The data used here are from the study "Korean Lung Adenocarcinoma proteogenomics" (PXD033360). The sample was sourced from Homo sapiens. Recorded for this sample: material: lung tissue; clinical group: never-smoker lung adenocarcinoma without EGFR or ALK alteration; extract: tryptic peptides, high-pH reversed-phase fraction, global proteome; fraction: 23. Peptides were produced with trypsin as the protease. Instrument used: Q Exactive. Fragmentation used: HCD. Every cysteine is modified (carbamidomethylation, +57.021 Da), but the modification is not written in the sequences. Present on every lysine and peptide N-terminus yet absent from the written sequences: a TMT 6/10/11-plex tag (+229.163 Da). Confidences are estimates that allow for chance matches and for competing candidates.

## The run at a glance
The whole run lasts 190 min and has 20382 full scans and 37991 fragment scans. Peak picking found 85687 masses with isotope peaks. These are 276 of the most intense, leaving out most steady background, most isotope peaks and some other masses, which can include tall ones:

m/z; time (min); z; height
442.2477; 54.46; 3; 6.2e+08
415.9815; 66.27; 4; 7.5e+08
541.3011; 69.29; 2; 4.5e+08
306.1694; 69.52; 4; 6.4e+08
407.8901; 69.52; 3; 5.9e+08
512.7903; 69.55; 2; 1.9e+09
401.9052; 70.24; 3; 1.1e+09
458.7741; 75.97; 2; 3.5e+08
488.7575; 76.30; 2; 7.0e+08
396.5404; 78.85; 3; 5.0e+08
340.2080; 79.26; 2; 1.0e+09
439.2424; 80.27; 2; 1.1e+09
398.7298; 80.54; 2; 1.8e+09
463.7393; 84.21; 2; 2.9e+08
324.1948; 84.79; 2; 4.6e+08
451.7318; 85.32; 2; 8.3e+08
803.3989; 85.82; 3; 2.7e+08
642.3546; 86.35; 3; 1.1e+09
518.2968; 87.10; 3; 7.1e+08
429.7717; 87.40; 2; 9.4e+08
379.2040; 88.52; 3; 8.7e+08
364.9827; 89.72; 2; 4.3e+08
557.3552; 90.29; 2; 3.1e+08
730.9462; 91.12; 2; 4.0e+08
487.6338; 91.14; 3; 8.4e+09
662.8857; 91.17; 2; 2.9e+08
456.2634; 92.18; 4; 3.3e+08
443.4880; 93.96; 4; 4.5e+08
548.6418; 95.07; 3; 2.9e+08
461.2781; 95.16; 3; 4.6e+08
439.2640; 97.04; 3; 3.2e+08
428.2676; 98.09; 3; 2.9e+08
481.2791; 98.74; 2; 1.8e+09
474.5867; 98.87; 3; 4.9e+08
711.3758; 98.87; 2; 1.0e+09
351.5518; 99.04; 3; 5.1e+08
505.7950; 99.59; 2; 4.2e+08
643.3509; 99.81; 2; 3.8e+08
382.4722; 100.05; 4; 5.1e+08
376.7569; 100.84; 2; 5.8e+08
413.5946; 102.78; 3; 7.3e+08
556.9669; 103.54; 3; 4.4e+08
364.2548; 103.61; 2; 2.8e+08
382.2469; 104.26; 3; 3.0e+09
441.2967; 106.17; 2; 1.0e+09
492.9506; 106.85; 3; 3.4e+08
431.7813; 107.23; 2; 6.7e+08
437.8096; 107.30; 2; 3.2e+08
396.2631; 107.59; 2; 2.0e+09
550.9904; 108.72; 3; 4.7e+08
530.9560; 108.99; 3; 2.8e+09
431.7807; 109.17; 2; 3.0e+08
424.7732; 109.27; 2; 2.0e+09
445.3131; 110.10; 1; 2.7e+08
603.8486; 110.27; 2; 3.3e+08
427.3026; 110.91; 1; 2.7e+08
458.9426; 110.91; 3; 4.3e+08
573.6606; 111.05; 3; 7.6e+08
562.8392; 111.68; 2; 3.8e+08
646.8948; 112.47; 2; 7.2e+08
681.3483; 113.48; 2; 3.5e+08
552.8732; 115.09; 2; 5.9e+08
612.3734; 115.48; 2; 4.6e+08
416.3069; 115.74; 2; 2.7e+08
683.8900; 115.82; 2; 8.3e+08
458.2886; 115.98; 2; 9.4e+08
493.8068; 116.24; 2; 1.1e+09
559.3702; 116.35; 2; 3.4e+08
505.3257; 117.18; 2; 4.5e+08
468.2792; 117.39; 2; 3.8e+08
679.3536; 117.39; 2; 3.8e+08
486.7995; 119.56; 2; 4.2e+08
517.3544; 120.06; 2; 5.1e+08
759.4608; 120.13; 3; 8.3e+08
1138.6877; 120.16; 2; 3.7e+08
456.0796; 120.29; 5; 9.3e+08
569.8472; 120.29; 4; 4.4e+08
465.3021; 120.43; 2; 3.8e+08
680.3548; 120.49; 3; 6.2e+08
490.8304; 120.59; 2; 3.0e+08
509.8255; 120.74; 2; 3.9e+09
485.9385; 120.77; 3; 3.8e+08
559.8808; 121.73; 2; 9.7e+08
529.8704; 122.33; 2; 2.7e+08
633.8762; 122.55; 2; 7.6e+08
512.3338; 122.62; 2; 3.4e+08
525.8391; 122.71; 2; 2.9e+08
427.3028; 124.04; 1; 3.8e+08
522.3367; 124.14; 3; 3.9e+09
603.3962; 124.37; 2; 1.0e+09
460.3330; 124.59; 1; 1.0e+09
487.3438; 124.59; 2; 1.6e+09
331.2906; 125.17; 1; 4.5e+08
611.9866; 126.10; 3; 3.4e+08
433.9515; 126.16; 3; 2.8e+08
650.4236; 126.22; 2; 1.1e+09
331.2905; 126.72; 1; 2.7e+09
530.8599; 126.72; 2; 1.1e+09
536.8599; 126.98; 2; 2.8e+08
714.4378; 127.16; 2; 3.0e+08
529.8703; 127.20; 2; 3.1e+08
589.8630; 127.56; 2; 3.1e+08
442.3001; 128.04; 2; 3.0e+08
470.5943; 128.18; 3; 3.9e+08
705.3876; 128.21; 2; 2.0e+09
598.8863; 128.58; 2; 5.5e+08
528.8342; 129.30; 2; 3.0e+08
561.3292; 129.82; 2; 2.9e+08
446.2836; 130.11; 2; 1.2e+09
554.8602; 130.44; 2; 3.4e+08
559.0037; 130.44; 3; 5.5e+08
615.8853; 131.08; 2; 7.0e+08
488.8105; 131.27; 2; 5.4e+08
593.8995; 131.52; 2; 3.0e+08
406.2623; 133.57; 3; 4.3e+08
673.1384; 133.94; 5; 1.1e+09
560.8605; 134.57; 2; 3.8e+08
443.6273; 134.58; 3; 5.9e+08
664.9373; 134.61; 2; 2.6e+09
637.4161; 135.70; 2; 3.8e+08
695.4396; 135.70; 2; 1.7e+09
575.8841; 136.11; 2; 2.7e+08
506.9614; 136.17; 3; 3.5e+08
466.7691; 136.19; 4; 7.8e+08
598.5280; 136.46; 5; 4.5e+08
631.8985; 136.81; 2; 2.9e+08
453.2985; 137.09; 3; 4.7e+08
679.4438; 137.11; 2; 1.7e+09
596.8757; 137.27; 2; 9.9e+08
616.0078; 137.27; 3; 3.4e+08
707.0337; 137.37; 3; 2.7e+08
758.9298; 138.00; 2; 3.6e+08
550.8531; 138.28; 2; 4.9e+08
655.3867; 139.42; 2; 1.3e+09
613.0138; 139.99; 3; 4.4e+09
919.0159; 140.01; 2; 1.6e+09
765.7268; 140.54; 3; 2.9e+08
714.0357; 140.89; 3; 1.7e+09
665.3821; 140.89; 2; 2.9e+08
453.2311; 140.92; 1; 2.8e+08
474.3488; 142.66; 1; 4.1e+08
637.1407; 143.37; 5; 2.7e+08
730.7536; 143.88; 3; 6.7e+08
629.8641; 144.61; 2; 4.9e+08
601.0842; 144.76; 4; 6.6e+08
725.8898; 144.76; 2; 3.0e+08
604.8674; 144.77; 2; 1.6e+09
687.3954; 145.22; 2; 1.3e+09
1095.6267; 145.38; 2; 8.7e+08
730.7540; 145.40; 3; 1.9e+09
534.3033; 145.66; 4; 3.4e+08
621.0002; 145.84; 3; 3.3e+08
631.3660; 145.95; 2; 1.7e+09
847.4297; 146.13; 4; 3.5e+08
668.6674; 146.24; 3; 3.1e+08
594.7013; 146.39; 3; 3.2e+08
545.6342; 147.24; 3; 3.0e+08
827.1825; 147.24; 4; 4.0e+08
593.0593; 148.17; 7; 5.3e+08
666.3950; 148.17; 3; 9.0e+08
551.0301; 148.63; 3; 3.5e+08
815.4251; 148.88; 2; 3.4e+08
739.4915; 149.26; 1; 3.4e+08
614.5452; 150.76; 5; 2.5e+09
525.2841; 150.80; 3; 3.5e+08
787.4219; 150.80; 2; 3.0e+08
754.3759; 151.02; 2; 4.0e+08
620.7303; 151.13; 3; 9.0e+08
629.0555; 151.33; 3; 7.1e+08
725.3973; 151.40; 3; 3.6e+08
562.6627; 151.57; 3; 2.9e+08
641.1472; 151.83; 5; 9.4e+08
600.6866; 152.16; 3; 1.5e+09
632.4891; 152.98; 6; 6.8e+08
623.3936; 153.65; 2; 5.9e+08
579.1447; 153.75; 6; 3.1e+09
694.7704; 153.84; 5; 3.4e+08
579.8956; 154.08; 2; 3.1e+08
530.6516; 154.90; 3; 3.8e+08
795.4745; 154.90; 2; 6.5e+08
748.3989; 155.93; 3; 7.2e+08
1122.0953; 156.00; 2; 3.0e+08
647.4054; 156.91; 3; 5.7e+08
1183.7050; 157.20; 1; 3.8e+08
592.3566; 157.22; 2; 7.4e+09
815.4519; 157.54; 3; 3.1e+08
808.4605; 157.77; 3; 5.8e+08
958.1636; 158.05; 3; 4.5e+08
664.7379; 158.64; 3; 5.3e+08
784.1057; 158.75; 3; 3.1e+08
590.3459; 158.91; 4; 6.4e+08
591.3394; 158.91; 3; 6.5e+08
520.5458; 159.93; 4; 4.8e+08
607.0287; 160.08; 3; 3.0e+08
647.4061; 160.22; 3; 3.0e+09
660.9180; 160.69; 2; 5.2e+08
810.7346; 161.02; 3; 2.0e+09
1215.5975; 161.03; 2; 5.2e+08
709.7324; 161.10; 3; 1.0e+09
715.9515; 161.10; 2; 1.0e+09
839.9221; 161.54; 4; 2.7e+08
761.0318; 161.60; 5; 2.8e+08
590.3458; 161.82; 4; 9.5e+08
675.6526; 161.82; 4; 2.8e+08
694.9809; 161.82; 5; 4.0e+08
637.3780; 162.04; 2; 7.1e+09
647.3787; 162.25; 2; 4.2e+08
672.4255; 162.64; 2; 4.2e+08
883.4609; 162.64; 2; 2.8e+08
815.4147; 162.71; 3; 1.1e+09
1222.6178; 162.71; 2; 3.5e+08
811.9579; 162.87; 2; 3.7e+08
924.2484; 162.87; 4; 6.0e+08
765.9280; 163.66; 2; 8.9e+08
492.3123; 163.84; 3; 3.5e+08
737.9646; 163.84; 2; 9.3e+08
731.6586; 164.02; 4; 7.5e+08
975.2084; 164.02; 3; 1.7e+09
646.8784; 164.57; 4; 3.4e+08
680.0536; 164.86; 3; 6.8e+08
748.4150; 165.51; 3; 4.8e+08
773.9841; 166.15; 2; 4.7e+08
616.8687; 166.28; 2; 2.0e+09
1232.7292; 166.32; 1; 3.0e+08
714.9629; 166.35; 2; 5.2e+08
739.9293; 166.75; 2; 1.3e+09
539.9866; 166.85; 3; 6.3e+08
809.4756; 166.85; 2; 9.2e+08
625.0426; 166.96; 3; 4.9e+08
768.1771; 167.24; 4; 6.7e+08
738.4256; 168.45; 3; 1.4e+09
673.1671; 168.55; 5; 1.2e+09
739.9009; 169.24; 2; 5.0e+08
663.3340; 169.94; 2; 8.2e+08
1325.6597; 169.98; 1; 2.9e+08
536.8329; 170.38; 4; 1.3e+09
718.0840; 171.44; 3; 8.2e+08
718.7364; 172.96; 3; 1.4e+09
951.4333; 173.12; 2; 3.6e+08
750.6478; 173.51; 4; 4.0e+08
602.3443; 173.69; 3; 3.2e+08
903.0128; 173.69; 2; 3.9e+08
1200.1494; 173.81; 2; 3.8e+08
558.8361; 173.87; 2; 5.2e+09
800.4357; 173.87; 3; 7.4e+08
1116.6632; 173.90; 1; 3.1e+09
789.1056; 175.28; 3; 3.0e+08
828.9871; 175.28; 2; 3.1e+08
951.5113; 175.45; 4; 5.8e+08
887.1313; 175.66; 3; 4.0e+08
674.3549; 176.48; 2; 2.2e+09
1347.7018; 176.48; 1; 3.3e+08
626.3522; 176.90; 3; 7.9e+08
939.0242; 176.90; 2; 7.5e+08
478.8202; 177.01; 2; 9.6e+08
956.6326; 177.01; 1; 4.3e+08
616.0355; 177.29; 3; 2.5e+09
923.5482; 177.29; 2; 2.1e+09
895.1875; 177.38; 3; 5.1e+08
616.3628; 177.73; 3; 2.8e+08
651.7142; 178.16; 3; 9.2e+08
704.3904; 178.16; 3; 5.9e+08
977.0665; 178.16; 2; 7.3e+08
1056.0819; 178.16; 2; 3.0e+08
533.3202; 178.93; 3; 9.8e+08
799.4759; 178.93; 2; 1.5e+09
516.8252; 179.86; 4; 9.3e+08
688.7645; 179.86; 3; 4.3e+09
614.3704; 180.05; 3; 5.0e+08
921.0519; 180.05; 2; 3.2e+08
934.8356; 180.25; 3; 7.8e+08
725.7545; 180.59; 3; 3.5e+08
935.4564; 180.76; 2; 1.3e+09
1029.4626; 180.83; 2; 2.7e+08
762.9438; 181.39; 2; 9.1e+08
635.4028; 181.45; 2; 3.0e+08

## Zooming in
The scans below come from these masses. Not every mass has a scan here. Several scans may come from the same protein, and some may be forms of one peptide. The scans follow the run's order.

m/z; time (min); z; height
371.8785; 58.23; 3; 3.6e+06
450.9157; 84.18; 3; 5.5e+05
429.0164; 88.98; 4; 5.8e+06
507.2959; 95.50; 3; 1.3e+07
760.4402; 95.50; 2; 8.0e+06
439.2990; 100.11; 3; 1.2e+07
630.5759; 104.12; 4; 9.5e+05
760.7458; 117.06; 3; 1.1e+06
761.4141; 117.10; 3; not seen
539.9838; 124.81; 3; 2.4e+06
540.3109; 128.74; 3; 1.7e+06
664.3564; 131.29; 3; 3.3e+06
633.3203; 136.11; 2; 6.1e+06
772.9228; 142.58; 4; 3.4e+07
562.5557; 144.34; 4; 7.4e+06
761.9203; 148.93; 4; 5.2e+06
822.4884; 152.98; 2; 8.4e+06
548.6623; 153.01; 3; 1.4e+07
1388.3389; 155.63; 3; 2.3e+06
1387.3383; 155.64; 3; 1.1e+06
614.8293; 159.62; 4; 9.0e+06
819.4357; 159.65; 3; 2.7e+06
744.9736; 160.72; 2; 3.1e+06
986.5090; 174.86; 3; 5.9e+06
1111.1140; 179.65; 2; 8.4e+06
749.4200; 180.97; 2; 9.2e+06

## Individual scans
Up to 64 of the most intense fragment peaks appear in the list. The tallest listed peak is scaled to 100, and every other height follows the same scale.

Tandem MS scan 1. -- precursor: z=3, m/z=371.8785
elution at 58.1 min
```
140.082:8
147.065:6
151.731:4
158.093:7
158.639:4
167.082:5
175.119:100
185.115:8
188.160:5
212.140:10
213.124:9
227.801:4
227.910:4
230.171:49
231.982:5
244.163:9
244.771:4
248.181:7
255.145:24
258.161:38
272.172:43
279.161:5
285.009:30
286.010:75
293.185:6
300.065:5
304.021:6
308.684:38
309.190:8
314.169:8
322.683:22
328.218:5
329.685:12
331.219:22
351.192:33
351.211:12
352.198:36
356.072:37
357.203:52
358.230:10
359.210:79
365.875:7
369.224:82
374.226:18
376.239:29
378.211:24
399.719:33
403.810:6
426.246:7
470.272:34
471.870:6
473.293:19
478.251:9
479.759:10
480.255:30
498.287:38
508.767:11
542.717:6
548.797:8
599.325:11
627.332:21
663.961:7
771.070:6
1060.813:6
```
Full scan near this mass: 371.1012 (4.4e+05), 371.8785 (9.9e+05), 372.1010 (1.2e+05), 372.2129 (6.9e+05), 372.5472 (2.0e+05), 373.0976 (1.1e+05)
Top hit: ERETPPR (high, 99%)
Protein: Splicing factor, proline- and glutamine-rich (SFPQ, P23246)
Matched peaks: 158.09 y1-NH3, 175.12 y1, 185.12 y3++, 230.17 cleaved tag, 255.15 y2-NH3, 258.16 b2++, 272.17 y2, 314.17 b3-NH3++, 322.68 b3++, 331.22 a1, 351.21 y3-H2O, 352.20 y3-NH3, 359.21 b1, 365.88 precursor-H2O+++, 369.22 y3, 378.21 y6++, 470.27 y4, 498.29 b2-NH3, 627.33 b3-NH3

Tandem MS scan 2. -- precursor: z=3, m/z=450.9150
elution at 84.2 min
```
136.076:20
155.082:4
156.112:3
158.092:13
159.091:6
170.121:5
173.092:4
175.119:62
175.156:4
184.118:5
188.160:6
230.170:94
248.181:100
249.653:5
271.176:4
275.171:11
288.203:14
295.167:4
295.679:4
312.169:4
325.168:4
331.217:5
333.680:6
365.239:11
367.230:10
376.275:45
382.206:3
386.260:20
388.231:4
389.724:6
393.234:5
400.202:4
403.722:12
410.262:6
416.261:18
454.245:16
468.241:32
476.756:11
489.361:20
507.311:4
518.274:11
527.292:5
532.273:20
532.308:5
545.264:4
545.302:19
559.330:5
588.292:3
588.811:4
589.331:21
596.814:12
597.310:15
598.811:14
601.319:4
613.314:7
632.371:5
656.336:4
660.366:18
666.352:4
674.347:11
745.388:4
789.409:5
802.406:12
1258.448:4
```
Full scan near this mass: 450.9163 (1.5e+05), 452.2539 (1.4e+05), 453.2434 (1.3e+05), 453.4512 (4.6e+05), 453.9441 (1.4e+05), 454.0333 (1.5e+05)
Top hit: YRGAEEQLR (high, 99%)
Protein: Periplakin (PPL, O60437)
Matched peaks: 136.08 immonium Y, 158.09 y1-NH3, 175.12 y1, 230.17 cleaved tag, 271.18 y2-NH3, 275.17 b2++, 288.20 y2, 295.17 b3-NH3++, 365.24 a1, 393.23 b1, 403.72 b5++, 416.26 y3, 468.24 b6++, 527.29 y4-H2O, 532.27 b7++, 532.31 b2-NH3, 545.30 y4, 588.81 b8++, 589.33 b3-NH3, 656.34 y5-H2O, 660.37 b4-NH3, 674.35 y5, 745.39 y6, 789.41 b5-NH3, 802.41 y7

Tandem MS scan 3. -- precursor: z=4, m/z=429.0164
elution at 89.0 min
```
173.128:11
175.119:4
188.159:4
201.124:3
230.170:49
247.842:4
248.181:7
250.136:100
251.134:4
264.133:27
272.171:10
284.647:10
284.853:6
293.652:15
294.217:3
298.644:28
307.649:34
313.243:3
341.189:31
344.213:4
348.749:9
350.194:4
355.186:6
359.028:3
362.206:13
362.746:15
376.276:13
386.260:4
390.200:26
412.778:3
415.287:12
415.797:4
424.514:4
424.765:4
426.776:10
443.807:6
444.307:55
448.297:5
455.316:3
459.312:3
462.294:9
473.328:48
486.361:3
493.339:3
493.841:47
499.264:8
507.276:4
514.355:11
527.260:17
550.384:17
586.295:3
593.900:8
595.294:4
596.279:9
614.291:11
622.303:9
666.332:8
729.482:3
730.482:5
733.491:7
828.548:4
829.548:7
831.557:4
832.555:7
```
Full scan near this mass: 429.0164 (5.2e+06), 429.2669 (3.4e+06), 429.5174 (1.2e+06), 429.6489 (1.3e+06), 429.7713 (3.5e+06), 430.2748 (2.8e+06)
Top hit: CHSLVGKPK (high, 99%)
Protein: Caspase-6 (CASP6, P55212)
Matched peaks: 173.13 int. SL-CO, 201.12 int. SL, 230.17 cleaved tag, 264.13 b2++, 298.64 b3-H2O++, 307.65 b3++, 355.19 b4-H2O++, 362.21 a1, 376.28 y1, 390.20 b1, 415.29 int. GK, 415.80 y3++, 424.51 precursor-H2O++++, 424.77 precursor-H2O++++ isotope, 444.31 y4++, 455.32 y2-H2O, 473.33 y2, 493.84 y5++, 499.26 a2, 514.36 int. VGK, 527.26 b2, 550.38 y6++, 586.30 a3, 593.90 y7++, 596.28 b3-H2O, 614.29 b3

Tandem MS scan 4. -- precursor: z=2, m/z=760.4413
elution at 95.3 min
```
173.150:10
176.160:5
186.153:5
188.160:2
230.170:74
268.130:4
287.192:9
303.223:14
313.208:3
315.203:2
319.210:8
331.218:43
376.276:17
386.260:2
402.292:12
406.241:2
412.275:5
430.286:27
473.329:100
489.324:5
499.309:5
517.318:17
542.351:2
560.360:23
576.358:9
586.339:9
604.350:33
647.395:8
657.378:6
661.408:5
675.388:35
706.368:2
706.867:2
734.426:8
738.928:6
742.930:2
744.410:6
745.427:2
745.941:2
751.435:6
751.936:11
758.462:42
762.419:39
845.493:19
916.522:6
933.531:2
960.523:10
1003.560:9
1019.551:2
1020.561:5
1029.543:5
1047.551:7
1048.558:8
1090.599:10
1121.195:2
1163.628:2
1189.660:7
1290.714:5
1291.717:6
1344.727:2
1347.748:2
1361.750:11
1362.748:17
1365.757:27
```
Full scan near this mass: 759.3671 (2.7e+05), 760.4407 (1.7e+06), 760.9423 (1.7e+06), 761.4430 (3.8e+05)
Top hit: TVSSASPTSPK (high, 99%)
Protein: Immunoglobulin alpha-2 heavy chain (P0DOX2)
Matched peaks: 230.17 cleaved tag, 303.22 a1, 331.22 b1, 376.28 y1, 402.29 a2, 412.28 b2-H2O, 430.29 b2, 473.33 y2, 489.32 a3, 499.31 b3-H2O, 517.32 b3, 542.35 y3-H2O, 560.36 y3, 576.36 a4, 586.34 b4-H2O, 604.35 b4, 647.40 a5, 657.38 b5-H2O, 661.41 y4, 675.39 b5, 734.43 a6, 744.41 b6-H2O, 751.44 precursor-H2O++, 751.94 precursor-H2O++ isotope, 758.46 y5, 762.42 b6, 845.49 y6, 916.52 y7, 960.52 b8, 1003.56 y8, 1019.55 a9, 1029.54 b9-H2O, 1047.55 b9, 1048.56 b9 isotope, 1090.60 y9, 1189.66 y10

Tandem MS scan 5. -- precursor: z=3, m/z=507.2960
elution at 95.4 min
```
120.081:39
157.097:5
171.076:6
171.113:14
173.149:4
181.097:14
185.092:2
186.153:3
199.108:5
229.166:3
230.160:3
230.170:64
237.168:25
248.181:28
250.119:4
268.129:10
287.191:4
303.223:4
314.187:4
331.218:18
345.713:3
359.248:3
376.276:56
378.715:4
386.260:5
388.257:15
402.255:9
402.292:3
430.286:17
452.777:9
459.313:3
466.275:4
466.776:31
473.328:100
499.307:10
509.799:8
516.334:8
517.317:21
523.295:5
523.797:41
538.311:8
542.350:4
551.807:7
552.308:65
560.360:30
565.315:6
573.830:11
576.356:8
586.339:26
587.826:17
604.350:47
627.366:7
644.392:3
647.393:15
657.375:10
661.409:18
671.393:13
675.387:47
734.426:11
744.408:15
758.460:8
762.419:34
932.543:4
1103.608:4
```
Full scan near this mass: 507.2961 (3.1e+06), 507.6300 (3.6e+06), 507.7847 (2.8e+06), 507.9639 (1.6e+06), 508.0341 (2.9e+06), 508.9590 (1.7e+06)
Same neutral mass as scan 4, at another charge and at about the same time. Recurring here: that scan's b4, b5, b6, y1, y2, y3, y4 and y5.
Top hit: TVSSASPTSPK (high, 99%)
Protein: Immunoglobulin alpha-2 heavy chain (P0DOX2)
Matched peaks: 157.10 int. SP-CO, 171.11 int. PT-CO, 181.10 int. PT-H2O, 185.09 int. SP, 199.11 int. PT, 230.17 cleaved tag, 237.17 y2++, 303.22 a1, 331.22 b1, 359.25 y1-NH3, 376.28 y1, 402.29 a2, 430.29 b2, 473.33 y2, 499.31 b3-H2O, 517.32 b3, 542.35 y3-H2O, 560.36 y3, 576.36 a4, 586.34 b4-H2O, 604.35 b4, 647.39 a5, 657.38 b5-H2O, 661.41 y4, 675.39 b5, 734.43 a6, 744.41 b6-H2O, 758.46 y5, 762.42 b6

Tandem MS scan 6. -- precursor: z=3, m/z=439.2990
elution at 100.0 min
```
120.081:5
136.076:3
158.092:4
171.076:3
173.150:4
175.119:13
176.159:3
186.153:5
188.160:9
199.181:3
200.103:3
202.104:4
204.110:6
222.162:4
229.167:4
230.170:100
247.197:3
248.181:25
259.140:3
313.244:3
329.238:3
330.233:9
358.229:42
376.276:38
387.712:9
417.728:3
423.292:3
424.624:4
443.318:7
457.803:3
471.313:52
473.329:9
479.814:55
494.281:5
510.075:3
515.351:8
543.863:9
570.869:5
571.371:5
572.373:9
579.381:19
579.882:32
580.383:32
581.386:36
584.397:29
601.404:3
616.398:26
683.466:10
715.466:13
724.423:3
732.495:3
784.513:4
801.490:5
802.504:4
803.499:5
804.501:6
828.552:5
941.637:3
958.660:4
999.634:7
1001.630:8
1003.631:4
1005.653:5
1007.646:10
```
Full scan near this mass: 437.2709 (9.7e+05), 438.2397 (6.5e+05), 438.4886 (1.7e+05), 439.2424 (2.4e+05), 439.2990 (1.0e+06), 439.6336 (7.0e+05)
Top hit: QIIVTRK (high, 99%)
Protein: Pre-mRNA-processing-splicing factor 8 (PRPF8, Q6P2Q9)
Matched peaks: 230.17 cleaved tag, 330.23 a1, 358.23 b1, 376.28 y1, 423.29 y5++, 443.32 a2, 471.31 b2, 515.35 y2-NH3, 584.40 b3, 616.40 y3-NH3, 683.47 b4, 715.47 y4-NH3, 732.50 y4, 784.51 b5, 828.55 y5-NH3, 941.64 y6-NH3, 958.66 y6

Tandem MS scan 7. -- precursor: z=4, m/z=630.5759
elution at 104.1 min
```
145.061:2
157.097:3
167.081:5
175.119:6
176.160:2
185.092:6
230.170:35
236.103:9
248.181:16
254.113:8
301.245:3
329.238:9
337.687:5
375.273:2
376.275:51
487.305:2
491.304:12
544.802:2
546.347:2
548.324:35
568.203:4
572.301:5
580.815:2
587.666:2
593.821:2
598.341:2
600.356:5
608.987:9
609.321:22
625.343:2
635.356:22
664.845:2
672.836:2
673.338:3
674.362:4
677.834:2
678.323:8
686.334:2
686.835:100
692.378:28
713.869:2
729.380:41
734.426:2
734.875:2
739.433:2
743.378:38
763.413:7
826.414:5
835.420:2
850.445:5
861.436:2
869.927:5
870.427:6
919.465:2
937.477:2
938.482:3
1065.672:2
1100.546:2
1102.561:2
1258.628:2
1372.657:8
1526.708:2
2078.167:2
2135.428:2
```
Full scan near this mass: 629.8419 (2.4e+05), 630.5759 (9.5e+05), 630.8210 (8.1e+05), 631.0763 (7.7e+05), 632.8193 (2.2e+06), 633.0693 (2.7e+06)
Top hit: VVGDRENGSDNLPSSAGSGDK (high, 99%)
Protein: Tumor protein D54 (TPD52L2, O43399)
Matched peaks: 145.06 int. GS, 157.10 int. VG, 167.08 int. PS-H2O, 185.09 int. PS, 230.17 cleaved tag, 301.25 a1, 329.24 b1, 337.69 y5-H2O++, 376.28 y1, 491.30 y2, 548.32 y3, 572.30 b9++, 600.36 b4, 635.36 y4, 674.36 y5-H2O, 677.83 b11-H2O++, 678.32 b11-NH3++, 686.84 b11++, 692.38 y5, 739.43 b5-NH3, 743.38 b12++, 763.41 y6, 826.41 b14-H2O++, 835.42 b14++, 850.45 y7, 869.93 b15-H2O++, 870.43 b15-NH3++, 919.47 y8-H2O, 937.48 y8, 938.48 y8 isotope, 1258.63 b10, 1372.66 b11

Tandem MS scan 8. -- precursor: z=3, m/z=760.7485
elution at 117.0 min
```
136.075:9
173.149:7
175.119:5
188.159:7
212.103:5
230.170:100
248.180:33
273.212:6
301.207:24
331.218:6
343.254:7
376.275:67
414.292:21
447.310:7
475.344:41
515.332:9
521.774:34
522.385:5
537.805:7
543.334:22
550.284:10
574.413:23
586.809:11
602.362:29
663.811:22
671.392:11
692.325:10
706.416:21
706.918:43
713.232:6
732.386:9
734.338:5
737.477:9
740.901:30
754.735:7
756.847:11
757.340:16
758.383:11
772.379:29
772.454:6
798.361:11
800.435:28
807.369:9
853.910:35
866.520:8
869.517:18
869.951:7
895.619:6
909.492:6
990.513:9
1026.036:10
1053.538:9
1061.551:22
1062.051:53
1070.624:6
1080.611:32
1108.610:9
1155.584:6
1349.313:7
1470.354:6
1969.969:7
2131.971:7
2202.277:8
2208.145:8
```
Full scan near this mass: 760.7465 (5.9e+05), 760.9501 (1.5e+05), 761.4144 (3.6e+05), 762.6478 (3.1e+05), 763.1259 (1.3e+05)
Top hit: ALEQETRDGGQEYVVK (high, 99%)
Protein: Periplakin (PPL, O60437)
Matched peaks: 136.08 immonium Y, 230.17 cleaved tag, 273.21 a1, 301.21 b1, 376.28 y1, 414.29 b2, 475.34 y2, 543.33 b3, 574.41 y3, 586.81 b8++, 671.39 b4, 732.39 y11-NH3++, 737.48 y4, 740.90 y11++, 754.74 precursor-H2O+++, 772.38 b12++, 800.44 b5, 853.91 b13++, 866.52 y5, 990.51 y15++, 1108.61 y8, 1155.58 b8-NH3

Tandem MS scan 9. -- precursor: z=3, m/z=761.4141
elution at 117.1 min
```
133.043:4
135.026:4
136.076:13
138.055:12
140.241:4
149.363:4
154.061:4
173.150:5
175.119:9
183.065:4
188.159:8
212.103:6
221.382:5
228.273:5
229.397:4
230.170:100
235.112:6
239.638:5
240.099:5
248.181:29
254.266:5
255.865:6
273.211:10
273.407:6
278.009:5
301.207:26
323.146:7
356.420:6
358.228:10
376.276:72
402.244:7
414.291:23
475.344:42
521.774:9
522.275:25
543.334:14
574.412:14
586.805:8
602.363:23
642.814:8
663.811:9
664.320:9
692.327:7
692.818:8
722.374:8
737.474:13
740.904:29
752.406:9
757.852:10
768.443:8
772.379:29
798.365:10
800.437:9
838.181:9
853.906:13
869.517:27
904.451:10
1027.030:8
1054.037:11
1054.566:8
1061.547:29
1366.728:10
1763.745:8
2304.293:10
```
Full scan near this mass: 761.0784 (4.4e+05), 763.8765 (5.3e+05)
Top hit: ALEQETRDGGQEYVVK isolated at M+2 (high, 99%)
Protein: Periplakin (PPL, O60437)
Matched peaks: 136.08 immonium Y, 230.17 cleaved tag, 273.21 a1, 301.21 b1, 376.28 y1, 414.29 b2, 475.34 y2, 543.33 b3, 574.41 y3, 586.81 b8++, 737.47 y4, 740.90 y11++, 772.38 b12++, 800.44 b5, 853.91 b13++

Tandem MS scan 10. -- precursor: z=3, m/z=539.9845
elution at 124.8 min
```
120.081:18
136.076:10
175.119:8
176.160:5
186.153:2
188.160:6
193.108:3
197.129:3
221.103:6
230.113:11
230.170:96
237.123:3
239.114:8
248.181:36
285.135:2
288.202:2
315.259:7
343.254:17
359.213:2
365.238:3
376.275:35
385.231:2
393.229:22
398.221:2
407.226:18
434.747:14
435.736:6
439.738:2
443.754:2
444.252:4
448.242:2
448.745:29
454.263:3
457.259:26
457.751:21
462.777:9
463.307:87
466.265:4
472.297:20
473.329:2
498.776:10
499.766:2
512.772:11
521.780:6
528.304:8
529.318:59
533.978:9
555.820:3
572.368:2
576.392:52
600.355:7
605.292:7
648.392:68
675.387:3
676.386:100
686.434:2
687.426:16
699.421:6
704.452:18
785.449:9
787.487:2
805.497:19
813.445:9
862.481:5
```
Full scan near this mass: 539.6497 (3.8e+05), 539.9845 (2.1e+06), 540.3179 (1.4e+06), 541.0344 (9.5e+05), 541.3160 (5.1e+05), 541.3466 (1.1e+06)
Top hit: LEGFHTQISK (high, 99%)
Protein: Proteasome activator complex subunit 1 (PSME1, Q06323)
Matched peaks: 120.08 immonium F, 221.10 int. HT-H2O, 230.11 int. TQ, 230.17 cleaved tag, 239.11 int. HT, 285.14 int. FH, 315.26 a1, 343.25 b1, 376.28 y1, 398.22 b5-H2O++, 407.23 b5++, 448.75 b6-H2O++, 457.75 b6++, 462.78 y6-H2O++, 463.31 y2, 472.30 b2, 512.77 b7-H2O++, 521.78 b7++, 529.32 b3, 533.98 precursor-H2O+++, 576.39 y3, 648.39 a4, 676.39 b4, 686.43 y4-H2O, 687.43 y4-NH3, 704.45 y4, 785.45 a5, 787.49 y5-H2O, 805.50 y5, 813.45 b5

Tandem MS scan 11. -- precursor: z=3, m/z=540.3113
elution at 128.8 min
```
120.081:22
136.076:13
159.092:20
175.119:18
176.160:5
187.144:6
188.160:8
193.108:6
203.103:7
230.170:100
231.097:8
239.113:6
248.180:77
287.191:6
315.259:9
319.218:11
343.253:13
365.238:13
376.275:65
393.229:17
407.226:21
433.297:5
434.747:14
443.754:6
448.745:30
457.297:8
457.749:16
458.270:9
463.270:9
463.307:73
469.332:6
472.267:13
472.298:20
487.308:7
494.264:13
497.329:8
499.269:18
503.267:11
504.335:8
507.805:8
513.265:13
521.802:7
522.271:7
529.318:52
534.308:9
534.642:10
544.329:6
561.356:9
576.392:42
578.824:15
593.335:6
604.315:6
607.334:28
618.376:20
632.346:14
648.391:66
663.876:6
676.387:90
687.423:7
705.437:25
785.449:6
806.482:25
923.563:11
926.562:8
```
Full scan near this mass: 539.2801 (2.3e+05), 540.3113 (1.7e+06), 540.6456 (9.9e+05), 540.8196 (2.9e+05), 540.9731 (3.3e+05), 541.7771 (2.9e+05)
Compared with scan 10, this peptide measures about 0.98 Da heavier. The peaks in common include scan 10's b2, b3, b4, b5++, b6++, y1, y2 and y3. Shifted by that mass, divided by the ion's charge: that scan's b7++ to 522.27, y4 to 705.44, y5 to 806.48.
Top hit: LEGFHTQ[+0.9840]ISK (high, 99%)
Protein: Proteasome activator complex subunit 1 (PSME1, Q06323)
Matched peaks: 120.08 immonium F, 203.10 int. TQ[+0.9840]-CO, 230.17 cleaved tag, 231.10 int. TQ[+0.9840], 239.11 int. HT, 315.26 a1, 343.25 b1, 376.28 y1, 407.23 b5++, 448.75 b6-H2O++, 457.75 b6++, 463.27 y6-H2O++, 463.31 y2, 472.30 b2, 513.27 b7-H2O++, 522.27 b7++, 529.32 b3, 534.31 precursor-H2O+++, 534.64 precursor-H2O+++ isotope, 576.39 y3, 648.39 a4, 676.39 b4, 687.42 y4-H2O, 705.44 y4, 806.48 y5

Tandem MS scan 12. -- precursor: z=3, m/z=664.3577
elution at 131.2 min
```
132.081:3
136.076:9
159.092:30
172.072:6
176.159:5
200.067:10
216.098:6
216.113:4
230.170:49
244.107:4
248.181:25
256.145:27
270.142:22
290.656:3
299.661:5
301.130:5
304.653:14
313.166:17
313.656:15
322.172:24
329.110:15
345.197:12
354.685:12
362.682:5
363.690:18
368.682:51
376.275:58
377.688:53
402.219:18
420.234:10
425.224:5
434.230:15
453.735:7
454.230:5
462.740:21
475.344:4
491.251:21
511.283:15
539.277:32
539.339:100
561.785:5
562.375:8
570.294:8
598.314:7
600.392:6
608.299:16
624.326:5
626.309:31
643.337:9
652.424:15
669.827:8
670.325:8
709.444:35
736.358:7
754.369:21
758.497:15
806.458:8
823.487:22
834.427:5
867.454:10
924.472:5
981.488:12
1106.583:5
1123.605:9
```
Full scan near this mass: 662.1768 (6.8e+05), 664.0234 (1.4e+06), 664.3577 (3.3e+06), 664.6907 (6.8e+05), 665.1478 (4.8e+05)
Top hit: DGHSQLGGWNGIYK isolated at M+1 (high, 99%)
Protein: Arylsulfatase D (ARSD, P51689)
Matched peaks: 136.08 immonium Y, 159.09 immonium W, 172.07 int. NG, 216.10 int. SQ, 216.11 int. GW-CO, 230.17 cleaved tag, 244.11 int. GW, 270.14 b3++, 301.13 int. WN, 304.65 b4-H2O++, 313.66 b4++, 345.20 b1, 368.68 b5-H2O++, 376.28 y1, 377.69 b5++, 402.22 b2, 425.22 b6-H2O++, 434.23 b6++, 453.74 b7-H2O++, 454.23 b7-NH3++, 462.74 b7++, 491.25 b8++, 511.28 a3, 539.28 b3, 539.34 y2, 598.31 a4, 608.30 b4-H2O, 626.31 b4, 652.42 y3, 669.83 b11++, 670.33 b11++ isotope, 709.44 y4, 736.36 b5-H2O, 754.37 b5, 806.46 y5-NH3, 823.49 y5, 867.45 b6, 924.47 b7, 981.49 b8, 1106.58 y8-NH3, 1123.61 y8

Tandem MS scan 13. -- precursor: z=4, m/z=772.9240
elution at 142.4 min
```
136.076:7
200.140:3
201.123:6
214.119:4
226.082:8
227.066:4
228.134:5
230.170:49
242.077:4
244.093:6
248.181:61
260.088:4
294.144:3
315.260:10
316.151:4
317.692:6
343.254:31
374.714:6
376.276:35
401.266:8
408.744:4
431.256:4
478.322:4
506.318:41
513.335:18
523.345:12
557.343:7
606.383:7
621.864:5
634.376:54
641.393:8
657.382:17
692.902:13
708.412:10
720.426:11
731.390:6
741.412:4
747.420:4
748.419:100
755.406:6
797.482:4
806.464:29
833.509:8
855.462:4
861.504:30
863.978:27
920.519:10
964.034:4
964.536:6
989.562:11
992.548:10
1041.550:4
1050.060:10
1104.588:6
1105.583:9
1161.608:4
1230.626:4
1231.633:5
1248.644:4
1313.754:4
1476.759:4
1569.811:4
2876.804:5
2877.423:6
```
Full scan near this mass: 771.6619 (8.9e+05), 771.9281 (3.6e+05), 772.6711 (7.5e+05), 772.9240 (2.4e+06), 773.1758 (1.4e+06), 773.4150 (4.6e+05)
Top hit: no peptide assigned

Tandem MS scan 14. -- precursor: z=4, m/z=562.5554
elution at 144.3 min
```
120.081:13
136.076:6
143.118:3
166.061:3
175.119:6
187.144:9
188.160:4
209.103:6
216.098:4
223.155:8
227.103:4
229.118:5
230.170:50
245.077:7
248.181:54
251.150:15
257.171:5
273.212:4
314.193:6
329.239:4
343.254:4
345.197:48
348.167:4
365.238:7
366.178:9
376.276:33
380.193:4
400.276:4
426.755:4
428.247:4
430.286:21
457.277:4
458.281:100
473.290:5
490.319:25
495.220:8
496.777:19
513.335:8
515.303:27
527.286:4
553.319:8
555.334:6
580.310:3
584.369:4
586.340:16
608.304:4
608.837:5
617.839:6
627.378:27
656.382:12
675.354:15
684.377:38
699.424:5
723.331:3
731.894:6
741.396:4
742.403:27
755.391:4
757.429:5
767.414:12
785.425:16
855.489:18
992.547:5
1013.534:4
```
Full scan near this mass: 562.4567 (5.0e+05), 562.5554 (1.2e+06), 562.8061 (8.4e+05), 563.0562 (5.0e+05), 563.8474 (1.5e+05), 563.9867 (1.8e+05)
Top hit: DLPETLN[+0.9840]ELHLDHNK (high, 99%)
Protein: Biglycan (BGN, P21810)
Matched peaks: 223.16 int. LH-CO, 227.10 int. PE, 229.12 int. LN[+0.9840], 230.17 cleaved tag, 245.08 int. N[+0.9840]E, 251.15 int. LH, 314.19 y3++, 345.20 b1, 366.18 int. HLD, 376.28 y1, 380.19 int. ELH, 428.25 y5++, 430.29 a2, 458.28 b2, 473.29 y2-NH3, 490.32 y2, 495.22 int. N[+0.9840]ELH, 496.78 y6++, 553.32 y7++, 555.33 b3, 608.84 y8-H2O++, 617.84 y8++, 627.38 y3, 656.38 a4, 675.35 y9++, 684.38 b4, 731.89 y10++, 742.40 y4, 757.43 a5, 767.41 b5-H2O, 785.43 b5, 855.49 y5, 992.55 y6, 1013.53 b7

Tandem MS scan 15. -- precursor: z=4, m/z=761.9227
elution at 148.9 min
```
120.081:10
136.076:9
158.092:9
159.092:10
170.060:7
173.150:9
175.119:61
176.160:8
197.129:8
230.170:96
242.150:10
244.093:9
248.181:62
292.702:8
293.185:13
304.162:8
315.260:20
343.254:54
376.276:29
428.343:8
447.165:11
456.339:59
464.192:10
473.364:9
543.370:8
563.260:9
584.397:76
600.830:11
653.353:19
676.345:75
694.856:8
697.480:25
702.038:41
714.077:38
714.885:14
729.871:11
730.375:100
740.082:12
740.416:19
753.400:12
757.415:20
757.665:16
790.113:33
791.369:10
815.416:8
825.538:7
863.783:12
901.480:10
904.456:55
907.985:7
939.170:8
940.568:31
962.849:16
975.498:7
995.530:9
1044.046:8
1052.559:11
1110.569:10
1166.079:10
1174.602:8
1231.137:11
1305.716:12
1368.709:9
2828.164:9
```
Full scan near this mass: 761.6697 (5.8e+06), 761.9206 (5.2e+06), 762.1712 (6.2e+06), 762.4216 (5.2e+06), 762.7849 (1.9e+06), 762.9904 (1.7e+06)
Top hit: LIQIQDNGTGIRKEDLDIVCER isolated at M+1 (fairly high, 95%)
Protein: DNA mismatch repair protein Mlh1 (MLH1, P40692)
Matched peaks: 158.09 y1-NH3, 175.12 y1, 230.17 cleaved tag, 242.15 int. IQ, 244.09 int. QD, 304.16 y2, 315.26 a1, 343.25 b1, 428.34 a2, 447.17 y3-NH3, 456.34 b2, 464.19 y3, 563.26 y4, 584.40 b3, 676.35 y5, 697.48 b4, 702.04 y16+++, 714.08 b15+++, 753.40 y10++, 757.42 precursor-NH3++++, 757.67 precursor-NH3++++ isotope, 790.11 b17+++, 791.37 y6, 825.54 b5, 904.46 y7, 907.99 y13-NH3++, 940.57 b6, 995.53 y15++, 1044.05 y16-NH3++, 1052.56 y16++

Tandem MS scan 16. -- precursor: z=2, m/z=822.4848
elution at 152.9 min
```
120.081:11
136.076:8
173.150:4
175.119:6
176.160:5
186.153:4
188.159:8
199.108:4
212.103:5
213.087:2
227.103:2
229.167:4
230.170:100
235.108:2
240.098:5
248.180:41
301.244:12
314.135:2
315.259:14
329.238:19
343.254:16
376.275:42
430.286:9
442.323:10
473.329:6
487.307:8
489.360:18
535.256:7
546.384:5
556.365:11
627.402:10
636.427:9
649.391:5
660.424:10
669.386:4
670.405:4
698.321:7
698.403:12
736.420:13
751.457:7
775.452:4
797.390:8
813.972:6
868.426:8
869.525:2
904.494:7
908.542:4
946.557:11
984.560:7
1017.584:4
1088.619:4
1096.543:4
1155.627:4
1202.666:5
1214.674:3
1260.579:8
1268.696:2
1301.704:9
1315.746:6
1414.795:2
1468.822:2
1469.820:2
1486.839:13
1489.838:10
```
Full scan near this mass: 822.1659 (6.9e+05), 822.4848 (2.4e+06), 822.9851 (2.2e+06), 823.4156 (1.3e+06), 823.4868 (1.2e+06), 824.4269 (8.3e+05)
Top hit: VLNAIEDNGLK (fairly high, 90%)
Protein: Arylsulfatase D (ARSD, P51689)
Matched peaks: 230.17 cleaved tag, 301.24 a1, 329.24 b1, 376.28 y1, 442.32 b2, 489.36 y2, 546.38 y3, 556.37 b3, 627.40 b4, 660.42 y4, 775.45 y5, 813.97 precursor-NH3++, 869.53 b6, 904.49 y6, 984.56 b7, 1017.58 y7, 1088.62 y8, 1155.63 b9, 1202.67 y9, 1268.70 b10, 1315.75 y10

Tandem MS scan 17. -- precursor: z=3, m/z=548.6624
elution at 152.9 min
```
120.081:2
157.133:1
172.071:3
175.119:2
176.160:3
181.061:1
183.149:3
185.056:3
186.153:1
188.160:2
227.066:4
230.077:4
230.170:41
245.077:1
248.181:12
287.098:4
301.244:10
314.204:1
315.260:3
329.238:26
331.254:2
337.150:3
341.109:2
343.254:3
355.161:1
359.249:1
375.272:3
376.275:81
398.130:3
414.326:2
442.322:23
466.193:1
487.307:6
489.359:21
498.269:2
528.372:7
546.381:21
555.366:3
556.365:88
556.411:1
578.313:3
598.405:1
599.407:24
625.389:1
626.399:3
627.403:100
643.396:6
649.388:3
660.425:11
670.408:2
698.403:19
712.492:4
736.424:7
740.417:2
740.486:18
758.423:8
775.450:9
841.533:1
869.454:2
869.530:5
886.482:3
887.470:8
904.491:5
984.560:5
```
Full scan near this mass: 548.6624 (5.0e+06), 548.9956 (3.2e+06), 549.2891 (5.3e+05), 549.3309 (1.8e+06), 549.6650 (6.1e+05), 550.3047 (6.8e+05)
Same neutral mass as scan 16, at another charge and at about the same time. Recurring here: scan 16's b6, b7, y1, y2, y3, y4, y5 and y6.
Top hit: VLNAIEDNGLK (high, 99%)
Protein: Arylsulfatase D (ARSD, P51689)
Matched peaks: 172.07 int. NG, 227.07 int. ED-H2O, 230.08 int. DN, 230.17 cleaved tag, 245.08 int. ED, 287.10 int. DNG, 301.24 a1, 329.24 b1, 359.25 y1-NH3, 376.28 y1, 414.33 a2, 442.32 b2, 489.36 y2, 528.37 a3, 546.38 y3, 556.37 b3, 599.41 a4, 627.40 b4, 643.40 y4-NH3, 660.43 y4, 712.49 a5, 740.49 b5, 758.42 y5-NH3, 775.45 y5, 841.53 a6, 869.53 b6, 886.48 y6-H2O, 887.47 y6-NH3, 904.49 y6, 984.56 b7

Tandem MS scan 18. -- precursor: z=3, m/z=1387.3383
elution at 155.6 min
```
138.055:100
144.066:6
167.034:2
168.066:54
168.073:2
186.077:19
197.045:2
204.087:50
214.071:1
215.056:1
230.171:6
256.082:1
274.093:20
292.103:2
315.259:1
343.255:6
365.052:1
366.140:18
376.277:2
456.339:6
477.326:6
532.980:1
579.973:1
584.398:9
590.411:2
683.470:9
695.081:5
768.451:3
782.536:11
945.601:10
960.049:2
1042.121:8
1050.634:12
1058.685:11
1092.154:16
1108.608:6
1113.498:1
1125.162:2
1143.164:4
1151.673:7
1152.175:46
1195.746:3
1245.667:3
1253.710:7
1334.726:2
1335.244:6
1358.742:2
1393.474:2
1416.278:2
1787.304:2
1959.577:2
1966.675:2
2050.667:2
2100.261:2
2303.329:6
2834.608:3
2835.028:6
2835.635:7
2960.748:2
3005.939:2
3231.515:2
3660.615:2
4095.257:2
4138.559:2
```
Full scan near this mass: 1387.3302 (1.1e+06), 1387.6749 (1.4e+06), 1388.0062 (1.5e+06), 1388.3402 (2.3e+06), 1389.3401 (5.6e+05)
Top hit: LLQVVYLHSNNITK with an N-glycan of about 2060 Da, composition not settled (fairly high, 90%)
Protein: Biglycan (BGN, P21810)
Matched peaks: 138.06 oxonium HexNAc fragment, 144.07 oxonium HexNAc fragment, 168.07 oxonium HexNAc-2H2O, 186.08 oxonium HexNAc-H2O, 204.09 oxonium HexNAc, 230.17 cleaved tag, 274.09 oxonium NeuAc-H2O, 292.10 oxonium NeuAc, 315.26 a1, 343.26 b1, 366.14 oxonium HexHexNAc, 376.28 y1, 456.34 b2, 477.33 y2, 584.40 b3, 590.41 y3, 683.47 b4, 768.45 Y1+++, 782.54 b5, 945.60 b6, 1050.63 Y0++, 1058.69 b7, 1152.18 Y1++, 1195.75 b8, 1253.71 Y2++, 2100.26 Y0, 2303.33 Y1

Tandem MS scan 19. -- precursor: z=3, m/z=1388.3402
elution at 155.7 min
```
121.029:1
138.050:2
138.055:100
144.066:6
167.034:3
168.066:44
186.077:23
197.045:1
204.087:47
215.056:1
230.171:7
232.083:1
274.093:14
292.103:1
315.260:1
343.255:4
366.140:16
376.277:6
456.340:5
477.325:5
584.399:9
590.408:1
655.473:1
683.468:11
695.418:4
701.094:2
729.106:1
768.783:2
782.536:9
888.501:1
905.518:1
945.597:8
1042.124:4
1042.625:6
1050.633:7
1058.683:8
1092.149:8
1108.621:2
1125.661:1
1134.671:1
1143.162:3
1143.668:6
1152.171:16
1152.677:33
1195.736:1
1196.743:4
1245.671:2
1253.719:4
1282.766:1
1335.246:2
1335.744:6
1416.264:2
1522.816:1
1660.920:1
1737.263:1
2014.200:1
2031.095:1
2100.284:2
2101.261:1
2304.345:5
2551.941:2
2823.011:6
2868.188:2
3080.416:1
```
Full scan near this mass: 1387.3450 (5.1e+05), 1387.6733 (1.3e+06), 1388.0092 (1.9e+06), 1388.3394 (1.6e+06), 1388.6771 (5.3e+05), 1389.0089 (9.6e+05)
Top hit: LLQVVYLHSNNITK, glycosylated (about 2061 Da of glycan, composition uncertain), taking the precursor as the M+2 isotope peak (fairly high, 90%)
Protein: Biglycan (BGN, P21810)
Matched peaks: 138.06 oxonium HexNAc fragment, 144.07 oxonium HexNAc fragment, 168.07 oxonium HexNAc-2H2O, 186.08 oxonium HexNAc-H2O, 204.09 oxonium HexNAc, 230.17 cleaved tag, 315.26 a1, 343.26 b1, 366.14 oxonium HexHexNAc, 376.28 y1, 456.34 b2, 477.33 y2, 584.40 b3, 590.41 y3, 655.47 a4, 683.47 b4, 782.54 b5, 888.50 y6-NH3, 945.60 b6, 1050.63 Y0++, 1058.68 b7, 1152.17 Y1++, 1152.68 Y1++ isotope, 1195.74 b8, 1253.72 Y2++, 1282.77 b9

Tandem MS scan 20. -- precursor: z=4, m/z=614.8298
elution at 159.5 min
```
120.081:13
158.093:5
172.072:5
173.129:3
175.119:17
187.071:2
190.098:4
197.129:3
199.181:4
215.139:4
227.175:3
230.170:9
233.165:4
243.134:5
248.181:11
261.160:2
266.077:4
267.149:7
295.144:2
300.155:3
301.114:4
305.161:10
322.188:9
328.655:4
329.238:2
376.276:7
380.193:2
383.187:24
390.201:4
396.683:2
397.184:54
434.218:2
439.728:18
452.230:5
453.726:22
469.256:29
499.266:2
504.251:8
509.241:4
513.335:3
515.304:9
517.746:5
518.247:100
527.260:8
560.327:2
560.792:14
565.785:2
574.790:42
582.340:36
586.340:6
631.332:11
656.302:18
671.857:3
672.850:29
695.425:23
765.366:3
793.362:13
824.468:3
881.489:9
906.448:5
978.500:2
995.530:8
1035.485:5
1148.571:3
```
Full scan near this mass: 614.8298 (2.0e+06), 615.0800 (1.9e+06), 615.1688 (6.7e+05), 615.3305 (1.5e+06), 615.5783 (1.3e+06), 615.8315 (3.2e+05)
Top hit: CHEHIEILTVNGELLFFR (high, 99%)
Protein: Malignant T-cell-amplified sequence 1 (MCTS1, Q9ULC4)
Matched peaks: 120.08 immonium F, 158.09 y1-NH3, 172.07 int. NG, 175.12 y1, 187.07 int. GE, 197.13 int. LT-H2O, 199.18 int. IL-CO, 215.14 int. LT, 227.18 int. IL, 230.17 cleaved tag, 233.17 int. LF-CO, 243.13 int. IE, 261.16 int. LF, 267.15 int. FF-CO, 295.14 int. FF, 300.16 int. GEL, 301.11 int. NGE, 305.16 y2-NH3, 322.19 y2, 328.66 b3++, 380.19 int. EHI, 390.20 b1, 397.18 b4++, 452.23 y3-NH3, 453.73 b5++, 469.26 y3, 499.27 a2, 518.25 b6++, 527.26 b2, 565.79 b7-H2O++, 574.79 b7++, 582.34 y4, 631.33 b8++, 656.30 b3, 672.85 b9-H2O++, 695.43 y5, 765.37 a4, 793.36 b4, 824.47 y6, 881.49 y7, 906.45 b5, 978.50 y8-NH3, 995.53 y8, 1035.49 b6, 1148.57 b7

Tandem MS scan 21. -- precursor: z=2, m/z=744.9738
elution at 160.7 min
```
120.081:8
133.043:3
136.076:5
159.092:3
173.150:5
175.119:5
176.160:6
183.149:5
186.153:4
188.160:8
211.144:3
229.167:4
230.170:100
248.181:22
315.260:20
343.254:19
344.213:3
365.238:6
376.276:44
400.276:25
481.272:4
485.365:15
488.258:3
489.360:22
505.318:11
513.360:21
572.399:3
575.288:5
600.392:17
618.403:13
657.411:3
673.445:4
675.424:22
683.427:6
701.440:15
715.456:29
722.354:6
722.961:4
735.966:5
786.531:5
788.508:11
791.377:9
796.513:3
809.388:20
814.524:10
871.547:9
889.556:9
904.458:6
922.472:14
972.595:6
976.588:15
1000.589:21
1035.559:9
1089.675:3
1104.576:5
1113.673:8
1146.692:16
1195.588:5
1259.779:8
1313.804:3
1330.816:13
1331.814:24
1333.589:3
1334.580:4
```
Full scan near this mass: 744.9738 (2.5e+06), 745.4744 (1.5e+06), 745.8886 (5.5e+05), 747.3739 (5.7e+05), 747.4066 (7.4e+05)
Top hit: LGLSTLGELK (high, 99%)
Protein: Tumor protein D54 (TPD52L2, O43399)
Matched peaks: 230.17 cleaved tag, 315.26 a1, 343.25 b1, 376.28 y1, 400.28 b2, 485.37 a3, 489.36 y2, 513.36 b3, 572.40 a4, 600.39 b4, 618.40 y3, 657.41 y4-H2O, 673.45 a5, 675.42 y4, 683.43 b5-H2O, 701.44 b5, 735.97 precursor-H2O++, 786.53 a6, 788.51 y5, 796.51 b6-H2O, 814.52 b6, 871.55 b7, 889.56 y6, 972.60 a8, 976.59 y7, 1000.59 b8, 1089.68 y8, 1113.67 b9, 1146.69 y9

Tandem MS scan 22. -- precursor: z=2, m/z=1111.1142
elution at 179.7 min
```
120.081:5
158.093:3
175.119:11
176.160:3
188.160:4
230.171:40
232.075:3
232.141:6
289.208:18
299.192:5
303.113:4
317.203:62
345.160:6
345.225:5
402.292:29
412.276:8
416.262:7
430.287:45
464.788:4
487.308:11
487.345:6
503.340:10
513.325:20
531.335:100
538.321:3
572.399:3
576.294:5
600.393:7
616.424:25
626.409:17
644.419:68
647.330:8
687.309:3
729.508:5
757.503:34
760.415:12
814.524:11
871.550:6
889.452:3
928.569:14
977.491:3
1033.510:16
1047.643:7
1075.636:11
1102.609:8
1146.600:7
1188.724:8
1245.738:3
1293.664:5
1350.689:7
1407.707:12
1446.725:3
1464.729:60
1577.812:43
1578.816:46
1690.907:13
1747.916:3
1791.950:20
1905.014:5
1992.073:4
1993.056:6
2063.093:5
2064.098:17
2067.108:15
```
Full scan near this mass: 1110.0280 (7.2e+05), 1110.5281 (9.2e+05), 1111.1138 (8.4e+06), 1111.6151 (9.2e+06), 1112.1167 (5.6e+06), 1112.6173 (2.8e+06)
Top hit: SITIIGGGFLGSELACALGR (high, 99%)
Protein: Apoptosis-inducing factor 1, mitochondrial (AIFM1, O95831)
Matched peaks: 120.08 immonium F, 158.09 y1-NH3, 175.12 y1, 230.17 cleaved tag, 232.08 int. AC, 232.14 y2, 289.21 a1, 303.11 int. ACA, 317.20 b1, 345.16 int. LAC, 345.23 y3, 402.29 a2, 412.28 b2-H2O, 416.26 y4, 430.29 b2, 503.34 a3, 513.33 b3-H2O, 531.34 b3, 576.29 y5, 616.42 a4, 626.41 b4-H2O, 644.42 b4, 647.33 y6, 729.51 a5, 757.50 b5, 760.42 y7, 814.52 b6, 871.55 b7, 889.45 y8, 928.57 b8, 1033.51 y10, 1047.64 a9, 1075.64 b9, 1102.61 precursor-NH3++, 1146.60 y11, 1188.72 b10, 1245.74 b11, 1293.66 y12, 1350.69 y13, 1407.71 y14, 1446.73 y15-H2O, 1464.73 y15, 1577.81 y16, 1578.82 y16 isotope, 1690.91 y17, 1791.95 y18, 1905.01 y19

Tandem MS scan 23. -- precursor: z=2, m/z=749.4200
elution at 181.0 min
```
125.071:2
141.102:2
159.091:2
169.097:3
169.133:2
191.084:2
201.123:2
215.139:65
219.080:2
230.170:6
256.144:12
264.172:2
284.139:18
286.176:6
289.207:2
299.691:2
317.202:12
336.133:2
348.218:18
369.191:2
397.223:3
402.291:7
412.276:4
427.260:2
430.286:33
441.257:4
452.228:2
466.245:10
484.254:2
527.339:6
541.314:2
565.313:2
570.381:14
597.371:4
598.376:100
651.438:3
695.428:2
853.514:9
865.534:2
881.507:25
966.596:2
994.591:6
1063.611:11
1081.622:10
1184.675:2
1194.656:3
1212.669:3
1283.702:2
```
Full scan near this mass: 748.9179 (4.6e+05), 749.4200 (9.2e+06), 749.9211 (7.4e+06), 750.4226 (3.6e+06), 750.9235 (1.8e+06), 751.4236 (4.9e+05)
Top hit: SLPAPWLSMAPV (high, 99%)
Protein: Alpha-1B-glycoprotein (A1BG, P04217)
Matched peaks: 141.10 int. PA-CO, 159.09 immonium W, 169.10 int. PA, 191.08 int. SM-CO, 201.12 int. LS, 215.14 y2, 219.08 int. SM, 230.17 cleaved tag, 256.14 int. PW-CO, 284.14 int. PW, 286.18 y3, 289.21 a1, 317.20 b1, 397.22 int. PWL, 402.29 a2, 412.28 b2-H2O, 430.29 b2, 452.23 int. PAPW, 484.25 int. PWLS, 527.34 b3, 565.31 int. PAPWL, 570.38 a4, 598.38 b4, 695.43 b5, 853.51 a6, 881.51 b6, 966.60 a7, 994.59 b7, 1063.61 b8-H2O, 1081.62 b8, 1184.68 a9, 1194.66 b9-H2O, 1212.67 b9, 1283.70 b10

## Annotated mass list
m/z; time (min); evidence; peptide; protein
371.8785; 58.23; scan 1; ERETPPR; SFPQ
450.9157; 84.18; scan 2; YRGAEEQLR; PPL
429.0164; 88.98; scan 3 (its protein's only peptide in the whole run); CHSLVGKPK; CASP6 (rests on one peptide)
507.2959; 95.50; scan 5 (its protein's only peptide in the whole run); TVSSASPTSPK; Immunoglobulin alpha-2 heavy chain (P0DOX2) (rests on one peptide)
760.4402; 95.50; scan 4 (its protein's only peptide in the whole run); TVSSASPTSPK; Immunoglobulin alpha-2 heavy chain (P0DOX2) (rests on one peptide)
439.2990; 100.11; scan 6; QIIVTRK; PRPF8
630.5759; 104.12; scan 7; VVGDRENGSDNLPSSAGSGDK; TPD52L2
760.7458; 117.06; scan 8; ALEQETRDGGQEYVVK; PPL
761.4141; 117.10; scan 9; ALEQETRDGGQEYVVK isolated at M+2; PPL
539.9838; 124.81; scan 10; LEGFHTQISK; PSME1
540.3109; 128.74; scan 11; LEGFHTQ[+0.9840]ISK; PSME1
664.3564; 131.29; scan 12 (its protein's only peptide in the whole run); DGHSQLGGWNGIYK isolated at M+1; ARSD (rests on one peptide)
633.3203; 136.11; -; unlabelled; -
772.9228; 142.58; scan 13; unlabelled; -
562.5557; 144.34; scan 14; DLPETLN[+0.9840]ELHLDHNK; BGN
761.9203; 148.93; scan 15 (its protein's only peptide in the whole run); LIQIQDNGTGIRKEDLDIVCER isolated at M+1; MLH1 (rests on one peptide)
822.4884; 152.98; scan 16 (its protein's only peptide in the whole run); VLNAIEDNGLK; ARSD (rests on one peptide)
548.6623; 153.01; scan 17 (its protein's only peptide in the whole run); VLNAIEDNGLK; ARSD (rests on one peptide)
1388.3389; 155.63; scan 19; LLQVVYLHSNNITK with an N-glycan of about 2061 Da, composition not settled, taking the precursor as the M+2 isotope peak; BGN
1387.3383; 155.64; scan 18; LLQVVYLHSNNITK carrying about 2060 Da of N-glycan of unsettled composition; BGN
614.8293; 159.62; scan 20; CHEHIEILTVNGELLFFR; MCTS1
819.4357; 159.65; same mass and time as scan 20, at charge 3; CHEHIEILTVNGELLFFR; MCTS1
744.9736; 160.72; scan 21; LGLSTLGELK; TPD52L2
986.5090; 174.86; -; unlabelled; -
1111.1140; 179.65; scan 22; SITIIGGGFLGSELACALGR; AIFM1
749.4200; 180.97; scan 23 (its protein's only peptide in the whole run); SLPAPWLSMAPV; A1BG (rests on one peptide)

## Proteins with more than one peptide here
- Scans 2, 8 and 9: 2 peptides of Periplakin (PPL, O60437). These scans cover residues 980-995 and 1202-1210 of its 1756 residues.
- Scans 7 and 21: 2 peptides of Tumor protein D54 (TPD52L2, O43399). These scans cover residues 81-90 and 178-198 of its 206 residues.
- Scans 12, 16 and 17: 2 peptides of Arylsulfatase D (ARSD, P51689). These scans cover residues 336-346 and 365-378 of its 593 residues.
- Scans 14, 18 and 19: 2 peptides of Biglycan (BGN, P21810). These scans cover residues 226-240 and 301-314 of its 368 residues.